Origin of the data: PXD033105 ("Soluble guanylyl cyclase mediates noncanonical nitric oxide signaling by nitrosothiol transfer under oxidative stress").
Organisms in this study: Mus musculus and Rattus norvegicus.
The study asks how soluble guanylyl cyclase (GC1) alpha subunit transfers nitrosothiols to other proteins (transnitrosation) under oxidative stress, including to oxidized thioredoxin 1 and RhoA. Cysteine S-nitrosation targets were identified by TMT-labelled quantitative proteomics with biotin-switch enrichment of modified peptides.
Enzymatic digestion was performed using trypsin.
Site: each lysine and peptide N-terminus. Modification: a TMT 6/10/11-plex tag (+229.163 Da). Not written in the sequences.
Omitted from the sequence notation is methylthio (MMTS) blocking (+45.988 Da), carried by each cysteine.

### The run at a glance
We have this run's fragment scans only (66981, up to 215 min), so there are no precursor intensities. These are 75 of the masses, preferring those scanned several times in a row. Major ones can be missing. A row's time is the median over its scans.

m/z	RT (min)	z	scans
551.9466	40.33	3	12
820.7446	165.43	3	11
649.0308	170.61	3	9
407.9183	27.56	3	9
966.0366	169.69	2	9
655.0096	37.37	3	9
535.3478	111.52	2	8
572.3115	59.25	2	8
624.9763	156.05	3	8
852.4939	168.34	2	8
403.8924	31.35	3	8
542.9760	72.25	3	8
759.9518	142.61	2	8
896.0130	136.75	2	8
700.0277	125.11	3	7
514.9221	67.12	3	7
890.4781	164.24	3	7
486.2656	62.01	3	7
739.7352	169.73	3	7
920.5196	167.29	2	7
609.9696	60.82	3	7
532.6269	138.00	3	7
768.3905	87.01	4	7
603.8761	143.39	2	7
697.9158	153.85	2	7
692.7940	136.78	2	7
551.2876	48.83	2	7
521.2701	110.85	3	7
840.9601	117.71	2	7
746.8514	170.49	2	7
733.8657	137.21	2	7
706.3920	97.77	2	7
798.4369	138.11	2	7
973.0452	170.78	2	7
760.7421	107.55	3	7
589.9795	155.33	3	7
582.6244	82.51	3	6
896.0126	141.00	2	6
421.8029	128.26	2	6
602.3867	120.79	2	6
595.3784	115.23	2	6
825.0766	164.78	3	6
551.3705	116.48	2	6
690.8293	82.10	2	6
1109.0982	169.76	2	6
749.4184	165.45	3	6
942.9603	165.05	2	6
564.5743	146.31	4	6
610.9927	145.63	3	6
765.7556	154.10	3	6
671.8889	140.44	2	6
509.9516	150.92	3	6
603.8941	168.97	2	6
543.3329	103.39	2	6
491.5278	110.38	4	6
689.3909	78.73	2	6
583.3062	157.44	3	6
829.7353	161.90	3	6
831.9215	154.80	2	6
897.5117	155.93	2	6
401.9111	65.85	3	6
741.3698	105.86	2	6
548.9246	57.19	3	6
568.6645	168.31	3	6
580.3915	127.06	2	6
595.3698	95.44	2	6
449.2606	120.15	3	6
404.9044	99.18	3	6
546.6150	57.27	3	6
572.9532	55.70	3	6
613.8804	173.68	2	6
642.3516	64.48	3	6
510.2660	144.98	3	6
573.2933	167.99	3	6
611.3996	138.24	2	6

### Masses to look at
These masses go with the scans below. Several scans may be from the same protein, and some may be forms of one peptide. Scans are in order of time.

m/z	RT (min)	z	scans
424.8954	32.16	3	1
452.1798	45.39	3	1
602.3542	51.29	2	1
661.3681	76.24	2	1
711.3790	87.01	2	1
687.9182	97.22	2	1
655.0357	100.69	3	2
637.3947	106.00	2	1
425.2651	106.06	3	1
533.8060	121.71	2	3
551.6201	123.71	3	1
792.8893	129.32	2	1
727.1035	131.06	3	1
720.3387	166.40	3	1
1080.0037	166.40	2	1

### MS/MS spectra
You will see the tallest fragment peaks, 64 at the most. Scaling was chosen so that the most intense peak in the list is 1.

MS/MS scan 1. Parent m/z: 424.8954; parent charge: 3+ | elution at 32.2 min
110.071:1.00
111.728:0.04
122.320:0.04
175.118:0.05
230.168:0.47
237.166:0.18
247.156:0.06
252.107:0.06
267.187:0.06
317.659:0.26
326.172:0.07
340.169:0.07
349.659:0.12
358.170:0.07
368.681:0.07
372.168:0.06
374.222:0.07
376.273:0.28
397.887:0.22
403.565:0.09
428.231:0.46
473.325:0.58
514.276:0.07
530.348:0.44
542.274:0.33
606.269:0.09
Peptide: M[+15.9949]DNHGPK
ID confidence: 98%
From: Zinc finger CCCH-type antiviral protein 1 (Zc3hav1, Q8K3Y6, Rattus norvegicus)
Fragment assignments:
- y1, 376.27
- y2, 473.33
- y2(2+), 237.17
- y3, 530.35
- b3, 606.27
- b4(2+), 372.17
- b2-64, 428.23
- b3-64, 542.27
- internal-NH, 252.11
- immonium H, 110.07
- intact tag, 230.17

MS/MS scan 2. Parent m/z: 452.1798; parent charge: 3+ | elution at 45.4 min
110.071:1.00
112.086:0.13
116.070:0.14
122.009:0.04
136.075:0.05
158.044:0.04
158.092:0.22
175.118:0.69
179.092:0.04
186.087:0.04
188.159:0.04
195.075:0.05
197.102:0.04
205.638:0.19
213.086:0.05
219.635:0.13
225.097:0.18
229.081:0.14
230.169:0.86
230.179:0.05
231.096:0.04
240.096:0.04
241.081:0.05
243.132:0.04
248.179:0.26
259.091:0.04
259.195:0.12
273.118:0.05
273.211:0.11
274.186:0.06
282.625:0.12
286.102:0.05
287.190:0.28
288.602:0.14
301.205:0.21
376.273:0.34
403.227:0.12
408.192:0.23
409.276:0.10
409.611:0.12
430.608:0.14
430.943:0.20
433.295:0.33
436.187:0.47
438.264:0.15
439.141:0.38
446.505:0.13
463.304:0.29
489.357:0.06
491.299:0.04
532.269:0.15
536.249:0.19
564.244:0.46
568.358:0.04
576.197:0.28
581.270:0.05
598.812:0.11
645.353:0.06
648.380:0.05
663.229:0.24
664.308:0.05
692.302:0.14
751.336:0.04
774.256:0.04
Peptide: GCQQSHCDR
ID confidence: 99%
From: Zinc finger CCCH-type antiviral protein 1 (Zc3hav1, Q8K3Y6, Rattus norvegicus)
Fragment assignments:
- y1, 175.12
- y3, 439.14
- y4, 576.20
- y4(2+), 288.60
- y5, 663.23
- b1, 287.19
- b2, 436.19
- b3, 564.24
- b4, 692.30
- y1-17, 158.09
- y2-17, 273.12
- y6-17, 774.26
- a1, 259.20
- a2, 408.19
- a3, 536.25
- a4, 664.31
- p-17(3+), 446.51
- internal-SH-28, 197.10
- internal-SH, 225.10
- immonium H, 110.07
- immonium R-17, 112.09
- intact tag, 230.17

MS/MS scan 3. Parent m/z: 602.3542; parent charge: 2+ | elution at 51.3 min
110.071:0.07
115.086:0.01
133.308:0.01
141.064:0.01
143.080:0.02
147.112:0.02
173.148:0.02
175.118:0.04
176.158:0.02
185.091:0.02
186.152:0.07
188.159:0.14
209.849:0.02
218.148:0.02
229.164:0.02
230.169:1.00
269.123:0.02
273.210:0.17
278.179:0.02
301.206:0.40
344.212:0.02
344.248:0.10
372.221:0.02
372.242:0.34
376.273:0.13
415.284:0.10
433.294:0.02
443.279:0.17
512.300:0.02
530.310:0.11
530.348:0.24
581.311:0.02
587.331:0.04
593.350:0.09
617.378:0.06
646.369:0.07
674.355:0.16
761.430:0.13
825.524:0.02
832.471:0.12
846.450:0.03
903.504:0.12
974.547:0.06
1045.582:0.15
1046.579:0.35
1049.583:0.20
Peptide: AAASGSPGK
ID confidence: 99%
From: Zinc finger CCCH-type antiviral protein 1 (Zc3hav1, Q8K3Y6, Rattus norvegicus)
Fragment assignments:
- y1, 376.27
- y2, 433.29
- y3, 530.35
- y4, 617.38
- y6, 761.43
- y7, 832.47
- y8, 903.50
- b1, 301.21
- b2, 372.24
- b3, 443.28
- b4, 530.31
- b5, 587.33
- b4-18, 512.30
- a1, 273.21
- a2, 344.25
- a3, 415.28
- p-18(2+), 593.35
- internal-AA-28, 115.09
- internal-AA, 143.08
- internal-SP, 185.09
- intact tag, 230.17

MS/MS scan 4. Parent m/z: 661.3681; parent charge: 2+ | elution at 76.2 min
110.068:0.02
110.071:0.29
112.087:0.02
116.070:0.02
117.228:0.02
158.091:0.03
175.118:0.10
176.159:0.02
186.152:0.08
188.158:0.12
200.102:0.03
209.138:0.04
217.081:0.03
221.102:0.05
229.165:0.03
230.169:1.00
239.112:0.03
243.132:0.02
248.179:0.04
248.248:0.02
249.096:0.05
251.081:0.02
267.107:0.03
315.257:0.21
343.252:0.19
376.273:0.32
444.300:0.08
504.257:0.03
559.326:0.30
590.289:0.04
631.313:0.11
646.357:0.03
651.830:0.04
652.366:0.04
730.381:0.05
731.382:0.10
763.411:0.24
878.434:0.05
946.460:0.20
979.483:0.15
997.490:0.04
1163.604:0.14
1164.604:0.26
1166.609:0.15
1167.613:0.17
Peptide: ITDSGQDK
ID confidence: 98%
From: Zinc finger CCCH-type antiviral protein 1 (Zc3hav1, Q8K3Y6, Rattus norvegicus)
Fragment assignments:
- y1, 376.27
- y5, 763.41
- y6, 878.43
- y7, 979.48
- b1, 343.25
- b2, 444.30
- b3, 559.33
- b4, 646.36
- b7, 946.46
- a1, 315.26
- p-18(2+), 652.37
- intact tag, 230.17

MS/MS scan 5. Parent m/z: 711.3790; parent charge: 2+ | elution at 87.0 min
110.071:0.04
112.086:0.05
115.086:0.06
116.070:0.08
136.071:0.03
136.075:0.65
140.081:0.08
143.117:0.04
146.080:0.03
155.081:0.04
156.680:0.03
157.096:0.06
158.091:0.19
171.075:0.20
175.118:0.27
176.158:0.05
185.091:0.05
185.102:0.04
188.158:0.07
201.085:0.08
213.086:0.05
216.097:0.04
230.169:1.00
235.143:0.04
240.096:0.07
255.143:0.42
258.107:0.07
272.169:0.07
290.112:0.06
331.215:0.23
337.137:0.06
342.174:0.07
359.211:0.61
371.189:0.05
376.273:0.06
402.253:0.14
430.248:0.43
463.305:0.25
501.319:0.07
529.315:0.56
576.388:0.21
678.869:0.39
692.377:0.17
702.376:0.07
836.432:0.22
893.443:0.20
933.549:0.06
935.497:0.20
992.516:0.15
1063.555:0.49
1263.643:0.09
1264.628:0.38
Peptide: EAVYSGVQSPR
ID confidence: 99%
From: Zinc finger CCCH-type antiviral protein 1 (Zc3hav1, Q8K3Y6, Rattus norvegicus)
Fragment assignments:
- y1, 175.12
- y2, 272.17
- y8, 893.44
- y9, 992.52
- b1, 359.21
- b2, 430.25
- b3, 529.32
- b4, 692.38
- b6, 836.43
- b7, 935.50
- b8, 1063.56
- y1-17, 158.09
- y2-17, 255.14
- y3-17, 342.17
- a1, 331.22
- a2, 402.25
- a3, 501.32
- p-18(2+), 702.38
- internal-GV, 157.10
- internal-SP, 185.09
- internal-QS, 216.10
- immonium R-17, 112.09
- immonium Y, 136.08
- intact tag, 230.17

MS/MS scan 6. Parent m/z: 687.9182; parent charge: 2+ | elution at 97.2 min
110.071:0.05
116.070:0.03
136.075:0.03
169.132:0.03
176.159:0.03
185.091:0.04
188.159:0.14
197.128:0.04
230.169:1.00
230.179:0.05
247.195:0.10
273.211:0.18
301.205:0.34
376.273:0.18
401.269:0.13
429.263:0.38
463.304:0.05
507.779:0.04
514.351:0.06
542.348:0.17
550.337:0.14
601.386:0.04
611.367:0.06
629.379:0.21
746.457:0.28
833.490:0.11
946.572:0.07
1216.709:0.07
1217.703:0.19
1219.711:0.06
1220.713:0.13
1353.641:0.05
Peptide: AQLSPVSSK
ID confidence: 99%
From: Zinc finger CCCH-type antiviral protein 1 (Zc3hav1, Q8K3Y6, Rattus norvegicus)
Fragment assignments:
- y1, 376.27
- y2, 463.30
- y3, 550.34
- y5, 746.46
- y6, 833.49
- y7, 946.57
- b1, 301.21
- b2, 429.26
- b3, 542.35
- b4, 629.38
- b4-18, 611.37
- a1, 273.21
- a2, 401.27
- a3, 514.35
- a4, 601.39
- internal-PV-28, 169.13
- internal-SP, 185.09
- internal-PV, 197.13
- intact tag, 230.17

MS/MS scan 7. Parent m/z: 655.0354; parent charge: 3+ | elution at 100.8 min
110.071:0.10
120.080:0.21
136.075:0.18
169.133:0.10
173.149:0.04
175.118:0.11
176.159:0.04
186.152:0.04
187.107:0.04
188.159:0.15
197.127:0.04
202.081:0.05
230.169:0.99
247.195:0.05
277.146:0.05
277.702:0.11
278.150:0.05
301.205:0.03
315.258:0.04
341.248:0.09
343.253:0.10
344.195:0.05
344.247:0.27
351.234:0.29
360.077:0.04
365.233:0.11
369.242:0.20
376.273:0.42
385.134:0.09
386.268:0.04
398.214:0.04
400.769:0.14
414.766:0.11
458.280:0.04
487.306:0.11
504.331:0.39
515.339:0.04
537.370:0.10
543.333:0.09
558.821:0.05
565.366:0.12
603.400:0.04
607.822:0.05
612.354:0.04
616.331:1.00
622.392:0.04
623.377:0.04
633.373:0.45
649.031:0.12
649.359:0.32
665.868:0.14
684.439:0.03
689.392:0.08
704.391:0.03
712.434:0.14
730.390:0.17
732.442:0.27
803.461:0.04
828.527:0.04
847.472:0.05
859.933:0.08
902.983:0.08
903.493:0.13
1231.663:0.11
Peptide: RPVFVSSNDVEQK
ID confidence: 99%
From: Zinc finger CCCH-type antiviral protein 1 (Zc3hav1, Q8K3Y6, Rattus norvegicus)
Fragment assignments:
- y1, 376.27
- y2, 504.33
- y3, 633.37
- y4, 732.44
- y5, 847.47
- b1, 386.27
- b4(2+), 365.23
- b5, 828.53
- b5(2+), 414.77
- b6(2+), 458.28
- b8(2+), 558.82
- b9, 1231.66
- b9(2+), 616.33
- b10(2+), 665.87
- b11(2+), 730.39
- y2-17, 487.31
- b3-17, 565.37
- b4-17, 712.43
- b9-17(2+), 607.82
- p-18(3+), 649.03
- p-17(3+), 649.36
- internal-PV-28, 169.13
- internal-VS, 187.11
- internal-PV, 197.13
- internal-SN, 202.08
- internal-PVF, 344.20
- immonium F, 120.08
- intact tag, 230.17

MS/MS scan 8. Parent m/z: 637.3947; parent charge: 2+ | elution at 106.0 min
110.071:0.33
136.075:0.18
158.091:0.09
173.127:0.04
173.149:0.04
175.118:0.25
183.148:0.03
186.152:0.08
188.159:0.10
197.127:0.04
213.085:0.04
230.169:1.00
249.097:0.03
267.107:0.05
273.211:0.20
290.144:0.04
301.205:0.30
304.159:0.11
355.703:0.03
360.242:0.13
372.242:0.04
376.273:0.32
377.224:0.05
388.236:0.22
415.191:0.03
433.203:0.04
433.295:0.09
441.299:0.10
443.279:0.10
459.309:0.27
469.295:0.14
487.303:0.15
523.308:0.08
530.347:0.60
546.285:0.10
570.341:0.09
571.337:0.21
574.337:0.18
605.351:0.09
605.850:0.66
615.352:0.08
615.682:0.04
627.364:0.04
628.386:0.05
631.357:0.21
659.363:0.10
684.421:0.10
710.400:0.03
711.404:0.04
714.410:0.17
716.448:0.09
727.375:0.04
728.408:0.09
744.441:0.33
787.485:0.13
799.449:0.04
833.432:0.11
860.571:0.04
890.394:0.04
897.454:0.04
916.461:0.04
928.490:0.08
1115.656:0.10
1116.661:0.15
Peptide: ASVSGIPGK
ID confidence: 99%
From: Zinc finger CCCH-type antiviral protein 1 (Zc3hav1, Q8K3Y6, Rattus norvegicus)
Fragment assignments:
- y1, 376.27
- y2, 433.30
- y3, 530.35
- y6, 787.49
- b1, 301.21
- b2, 388.24
- b3, 487.30
- b4, 574.34
- b5, 631.36
- b6, 744.44
- b3-18, 469.30
- a1, 273.21
- a2, 360.24
- a3, 459.31
- a6, 716.45
- p-18(2+), 628.39
- intact tag, 230.17

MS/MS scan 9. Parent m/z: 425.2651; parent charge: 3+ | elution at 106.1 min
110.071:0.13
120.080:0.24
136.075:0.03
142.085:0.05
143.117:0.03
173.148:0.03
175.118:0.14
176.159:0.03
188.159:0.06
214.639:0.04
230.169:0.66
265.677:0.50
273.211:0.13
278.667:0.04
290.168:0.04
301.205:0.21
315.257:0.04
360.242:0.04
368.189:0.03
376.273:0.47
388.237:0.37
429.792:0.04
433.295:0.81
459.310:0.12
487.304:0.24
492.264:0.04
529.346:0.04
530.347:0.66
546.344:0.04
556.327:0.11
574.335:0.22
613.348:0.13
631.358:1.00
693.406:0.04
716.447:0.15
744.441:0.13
Same neutral mass as scan 8, in a different charge state and at about the same time. Recurring here: that scan's b2, b3, b4, b5, b6, y1, y2 and y3.
Peptide: ASVSGIPGK
ID confidence: 99%
From: Zinc finger CCCH-type antiviral protein 1 (Zc3hav1, Q8K3Y6, Rattus norvegicus)
Fragment assignments:
- y1, 376.27
- y2, 433.30
- y3, 530.35
- y3(2+), 265.68
- b1, 301.21
- b2, 388.24
- b3, 487.30
- b4, 574.34
- b5, 631.36
- b6, 744.44
- b4-18, 556.33
- b5-18, 613.35
- a1, 273.21
- a2, 360.24
- a3, 459.31
- a4, 546.34
- a6, 716.45
- intact tag, 230.17

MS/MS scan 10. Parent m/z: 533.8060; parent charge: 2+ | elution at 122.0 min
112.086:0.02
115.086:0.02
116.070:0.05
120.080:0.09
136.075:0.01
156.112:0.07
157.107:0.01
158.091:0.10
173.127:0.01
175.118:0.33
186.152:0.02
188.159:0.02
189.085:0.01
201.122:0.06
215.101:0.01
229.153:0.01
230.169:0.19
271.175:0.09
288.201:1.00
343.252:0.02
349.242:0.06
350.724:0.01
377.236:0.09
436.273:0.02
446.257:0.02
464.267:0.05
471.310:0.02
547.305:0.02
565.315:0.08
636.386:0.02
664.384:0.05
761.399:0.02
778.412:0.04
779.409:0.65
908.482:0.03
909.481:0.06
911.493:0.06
Peptide: SFTVDIR
ID confidence: 65%
Competing matches: FSTVDLR (5%)
The fragments do not clearly separate these candidates.
From: Vigilin (Hdlbp, Q9Z1A6, Rattus norvegicus), if the peptide is right
Fragment assignments for the first candidate:
- y1, 175.12
- y2, 288.20
- b2, 464.27
- b3, 565.32
- b4, 664.38
- b5, 779.41
- y1-18, 157.11
- y1-17, 158.09
- y2-17, 271.18
- b2-18, 446.26
- b3-18, 547.31
- b5-18, 761.40
- a2, 436.27
- a4, 636.39
- internal-TV-28, 173.13
- internal-TV, 201.12
- internal-VD, 215.10
- immonium R-17, 112.09
- immonium F, 120.08
- intact tag, 230.17

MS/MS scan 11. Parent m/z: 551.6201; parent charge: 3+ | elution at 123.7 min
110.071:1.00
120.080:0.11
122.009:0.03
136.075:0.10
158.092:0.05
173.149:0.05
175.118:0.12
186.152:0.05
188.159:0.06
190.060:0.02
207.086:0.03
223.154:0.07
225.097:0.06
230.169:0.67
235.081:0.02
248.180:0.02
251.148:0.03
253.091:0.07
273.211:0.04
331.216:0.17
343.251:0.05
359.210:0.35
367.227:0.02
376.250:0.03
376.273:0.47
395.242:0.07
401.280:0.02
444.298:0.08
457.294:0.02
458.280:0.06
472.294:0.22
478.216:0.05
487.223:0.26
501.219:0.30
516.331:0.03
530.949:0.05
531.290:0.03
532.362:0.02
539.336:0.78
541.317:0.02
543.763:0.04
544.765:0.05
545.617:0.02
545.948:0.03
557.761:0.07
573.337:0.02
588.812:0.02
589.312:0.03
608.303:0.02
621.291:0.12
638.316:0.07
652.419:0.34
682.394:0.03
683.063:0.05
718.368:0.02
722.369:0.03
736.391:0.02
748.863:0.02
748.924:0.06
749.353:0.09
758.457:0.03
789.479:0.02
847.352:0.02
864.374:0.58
Peptide: EICQDHLYK
ID confidence: 99%
From: Zinc finger CCCH-type antiviral protein 1 (Zc3hav1, Q8K3Y6, Rattus norvegicus)
Fragment assignments:
- y1, 376.27
- y2, 539.34
- y3, 652.42
- y4, 789.48
- y4(2+), 395.24
- b1, 359.21
- b2, 472.29
- b3, 621.29
- b4, 749.35
- b5, 864.37
- b6(2+), 501.22
- b7(2+), 557.76
- b5-17, 847.35
- a1, 331.22
- a2, 444.30
- p-18(3+), 545.62
- p-17(3+), 545.95
- internal-HL-28, 223.15
- internal-DH-28, 225.10
- internal-HL, 251.15
- internal-DH, 253.09
- immonium H, 110.07
- immonium Y, 136.08
- intact tag, 230.17

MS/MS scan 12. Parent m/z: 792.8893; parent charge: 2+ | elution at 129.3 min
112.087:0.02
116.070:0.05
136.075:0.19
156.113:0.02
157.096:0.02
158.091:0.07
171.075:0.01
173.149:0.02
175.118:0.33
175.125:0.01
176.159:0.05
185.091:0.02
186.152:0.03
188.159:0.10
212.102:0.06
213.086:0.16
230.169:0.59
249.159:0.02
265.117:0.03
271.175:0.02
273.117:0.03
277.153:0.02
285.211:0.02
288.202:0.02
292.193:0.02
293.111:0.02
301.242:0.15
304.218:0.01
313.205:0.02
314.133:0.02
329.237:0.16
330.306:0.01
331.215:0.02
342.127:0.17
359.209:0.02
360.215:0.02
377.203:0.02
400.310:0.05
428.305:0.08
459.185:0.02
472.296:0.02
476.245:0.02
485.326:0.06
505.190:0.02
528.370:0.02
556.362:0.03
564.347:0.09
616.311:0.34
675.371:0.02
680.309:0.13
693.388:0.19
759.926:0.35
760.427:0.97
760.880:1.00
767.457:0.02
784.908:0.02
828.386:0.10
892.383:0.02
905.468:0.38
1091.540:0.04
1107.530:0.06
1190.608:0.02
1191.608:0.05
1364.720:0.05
Peptide: M[+15.9949]TSDPDEYLLR
ID confidence: 99%
From: Zinc finger CCCH-type antiviral protein 1 (Zc3hav1, Q8K3Y6, Rattus norvegicus)
Fragment assignments:
- y1, 175.12
- y2, 288.20
- y4, 564.35
- y5, 693.39
- y7, 905.47
- y9, 1107.53
- b1, 377.20
- b4, 680.31
- b6, 892.38
- y1-17, 158.09
- y2-17, 271.18
- y5-18, 675.37
- b4-64, 616.31
- b6-64, 828.39
- internal-PDE, 342.13
- internal-PDEY, 505.19
- immonium R-17, 112.09
- immonium Y, 136.08
- intact tag, 230.17

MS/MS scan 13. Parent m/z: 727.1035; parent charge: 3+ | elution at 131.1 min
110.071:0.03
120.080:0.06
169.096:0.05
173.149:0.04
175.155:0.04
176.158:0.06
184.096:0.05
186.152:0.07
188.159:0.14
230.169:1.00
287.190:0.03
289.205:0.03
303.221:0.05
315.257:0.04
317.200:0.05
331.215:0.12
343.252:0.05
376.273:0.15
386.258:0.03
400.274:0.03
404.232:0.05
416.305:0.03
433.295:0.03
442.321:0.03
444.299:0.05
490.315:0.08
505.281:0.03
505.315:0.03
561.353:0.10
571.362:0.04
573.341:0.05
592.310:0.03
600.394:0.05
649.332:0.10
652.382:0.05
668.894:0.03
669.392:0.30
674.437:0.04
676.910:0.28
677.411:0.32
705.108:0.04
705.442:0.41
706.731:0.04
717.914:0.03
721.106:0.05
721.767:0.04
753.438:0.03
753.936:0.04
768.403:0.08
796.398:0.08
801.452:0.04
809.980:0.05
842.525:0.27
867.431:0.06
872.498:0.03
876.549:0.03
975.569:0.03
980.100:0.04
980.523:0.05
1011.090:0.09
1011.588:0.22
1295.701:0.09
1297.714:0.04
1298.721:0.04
Peptide: SSTSGFAIKPAIAGGK
ID confidence: 99%
From: Zinc finger CCCH-type antiviral protein 1 (Zc3hav1, Q8K3Y6, Rattus norvegicus)
Fragment assignments:
- y1, 376.27
- y2, 433.30
- y3, 490.32
- y4, 561.35
- y5, 674.44
- y7, 842.53
- y8(2+), 600.39
- b1, 317.20
- b2, 404.23
- b3, 505.28
- b4, 592.31
- b5, 649.33
- b6, 796.40
- b7, 867.43
- b8, 980.52
- b9(2+), 669.39
- b10(2+), 717.91
- b11(2+), 753.44
- b12(2+), 809.98
- a1, 289.21
- a6, 768.40
- p-18(3+), 721.11
- immonium F, 120.08
- intact tag, 230.17
- b11(2+) M+1, 753.94

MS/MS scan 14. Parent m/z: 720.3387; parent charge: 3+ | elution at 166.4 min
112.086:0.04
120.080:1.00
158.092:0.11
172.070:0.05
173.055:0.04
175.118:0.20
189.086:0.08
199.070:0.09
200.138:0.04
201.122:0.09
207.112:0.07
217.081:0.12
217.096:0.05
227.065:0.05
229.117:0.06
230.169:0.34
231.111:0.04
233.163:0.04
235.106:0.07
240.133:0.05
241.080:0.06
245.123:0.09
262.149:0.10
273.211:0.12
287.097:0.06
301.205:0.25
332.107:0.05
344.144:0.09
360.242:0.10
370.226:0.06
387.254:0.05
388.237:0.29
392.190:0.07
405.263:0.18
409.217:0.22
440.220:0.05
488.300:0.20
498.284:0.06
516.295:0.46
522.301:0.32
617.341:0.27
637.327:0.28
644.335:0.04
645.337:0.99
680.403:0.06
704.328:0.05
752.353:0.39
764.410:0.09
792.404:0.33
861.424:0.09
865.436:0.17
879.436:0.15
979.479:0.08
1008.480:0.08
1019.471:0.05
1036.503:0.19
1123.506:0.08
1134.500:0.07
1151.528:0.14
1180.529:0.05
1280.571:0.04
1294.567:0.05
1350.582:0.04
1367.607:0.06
Peptide: ASQEFSEDGNLDDIFSR
ID confidence: 99%
From: Zinc finger CCCH-type antiviral protein 1 (Zc3hav1, Q8K3Y6, Rattus norvegicus)
Fragment assignments:
- y1, 175.12
- y2, 262.15
- y3, 409.22
- y4, 522.30
- y5, 637.33
- y6, 752.35
- y7, 865.44
- y8, 979.48
- y9, 1036.50
- y10, 1151.53
- y11, 1280.57
- y12, 1367.61
- b1, 301.21
- b2, 388.24
- b3, 516.30
- b4, 645.34
- b5, 792.40
- b6, 879.44
- b7, 1008.48
- b8, 1123.51
- b9, 1180.53
- b10, 1294.57
- y1-17, 158.09
- y2-17, 245.12
- y3-17, 392.19
- y9-17, 1019.47
- y10-17, 1134.50
- y12-17, 1350.58
- b2-18, 370.23
- b3-18, 498.28
- b6-18, 861.42
- a1, 273.21
- a2, 360.24
- a3, 488.30
- a4, 617.34
- a5, 764.41
- internal-GN, 172.07
- internal-DG, 173.06
- internal-SE-28, 189.09
- internal-SE-18, 199.07
- internal-LD-28, 201.12
- internal-FS-28, 207.11
- internal-SE, 217.08
- internal-FS-18, 217.10
- internal-LD, 229.12
- internal-FS, 235.11
- internal-DGN, 287.10
- internal-SED, 332.11
- internal-LDD, 344.14
- immonium R-17, 112.09
- immonium F, 120.08
- intact tag, 230.17

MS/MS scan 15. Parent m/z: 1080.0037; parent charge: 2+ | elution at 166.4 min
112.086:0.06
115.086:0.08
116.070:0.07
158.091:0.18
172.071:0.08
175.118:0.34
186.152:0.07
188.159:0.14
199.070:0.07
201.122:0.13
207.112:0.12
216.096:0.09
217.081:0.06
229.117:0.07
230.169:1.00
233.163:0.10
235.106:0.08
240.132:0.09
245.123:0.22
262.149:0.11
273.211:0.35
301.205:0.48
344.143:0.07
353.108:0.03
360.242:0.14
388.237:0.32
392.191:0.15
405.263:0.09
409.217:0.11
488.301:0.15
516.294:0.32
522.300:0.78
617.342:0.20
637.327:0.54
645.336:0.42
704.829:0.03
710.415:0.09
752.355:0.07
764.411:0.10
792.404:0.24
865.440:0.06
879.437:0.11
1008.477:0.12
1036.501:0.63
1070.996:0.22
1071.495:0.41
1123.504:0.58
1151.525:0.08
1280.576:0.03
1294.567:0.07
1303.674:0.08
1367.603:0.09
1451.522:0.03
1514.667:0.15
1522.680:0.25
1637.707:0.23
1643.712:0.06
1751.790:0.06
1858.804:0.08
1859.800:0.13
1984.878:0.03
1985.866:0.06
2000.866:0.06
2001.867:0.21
The same neutral mass as scan 14, in a different charge state and at about the same time. The peaks in common include scan 14's y4, y5, y6, y7, y9, y10, y11 and y12.
Peptide: ASQEFSEDGNLDDIFSR
ID confidence: 99%
From: Zinc finger CCCH-type antiviral protein 1 (Zc3hav1, Q8K3Y6, Rattus norvegicus)
Fragment assignments:
- y1, 175.12
- y2, 262.15
- y3, 409.22
- y4, 522.30
- y5, 637.33
- y6, 752.36
- y7, 865.44
- y9, 1036.50
- y10, 1151.53
- y11, 1280.58
- y12, 1367.60
- y13, 1514.67
- y14, 1643.71
- y16, 1858.80
- b1, 301.21
- b2, 388.24
- b3, 516.29
- b4, 645.34
- b5, 792.40
- b6, 879.44
- b7, 1008.48
- b8, 1123.50
- b10, 1294.57
- b12, 1522.68
- b13, 1637.71
- b16, 1984.88
- y1-17, 158.09
- y2-17, 245.12
- y3-17, 392.19
- a1, 273.21
- a2, 360.24
- a3, 488.30
- a4, 617.34
- a5, 764.41
- p-18(2+), 1071.00
- p-17(2+), 1071.50
- internal-GN, 172.07
- internal-SE-18, 199.07
- internal-LD-28, 201.12
- internal-FS-28, 207.11
- internal-SQ, 216.10
- internal-SE, 217.08
- internal-LD, 229.12
- internal-FS, 235.11
- internal-LDD, 344.14
- immonium R-17, 112.09
- intact tag, 230.17
- y16 M+1, 1859.80
- b16 M+1, 1985.87

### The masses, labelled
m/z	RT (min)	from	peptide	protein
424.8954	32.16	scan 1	M[+15.9949]DNHGPK	Zc3hav1
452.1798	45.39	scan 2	GCQQSHCDR	Zc3hav1
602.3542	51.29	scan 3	AAASGSPGK	Zc3hav1
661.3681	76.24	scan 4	ITDSGQDK	Zc3hav1
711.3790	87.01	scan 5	EAVYSGVQSPR	Zc3hav1
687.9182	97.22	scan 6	AQLSPVSSK	Zc3hav1
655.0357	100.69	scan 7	RPVFVSSNDVEQK	Zc3hav1
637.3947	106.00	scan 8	ASVSGIPGK	Zc3hav1
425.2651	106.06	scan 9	ASVSGIPGK	Zc3hav1
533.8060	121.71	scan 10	SFTVDIR (uncertain)	Hdlbp, if the peptide is right
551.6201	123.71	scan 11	EICQDHLYK	Zc3hav1
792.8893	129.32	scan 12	M[+15.9949]TSDPDEYLLR	Zc3hav1
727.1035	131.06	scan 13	SSTSGFAIKPAIAGGK	Zc3hav1
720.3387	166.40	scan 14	ASQEFSEDGNLDDIFSR	Zc3hav1
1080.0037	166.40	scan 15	ASQEFSEDGNLDDIFSR	Zc3hav1

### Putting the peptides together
- Scans 1, 2, 3, 4, 5, 6, 7, 8, 9, 11, 12, 13, 14 and 15: 12 peptides of Zinc finger CCCH-type antiviral protein 1 (Zc3hav1, Q8K3Y6, Rattus norvegicus). These scans cover residues 304-312, 324-340, 397-405, 437-444, 482-508, 539-547, 563-573, 582-606 and 759-771 of its 776 residues.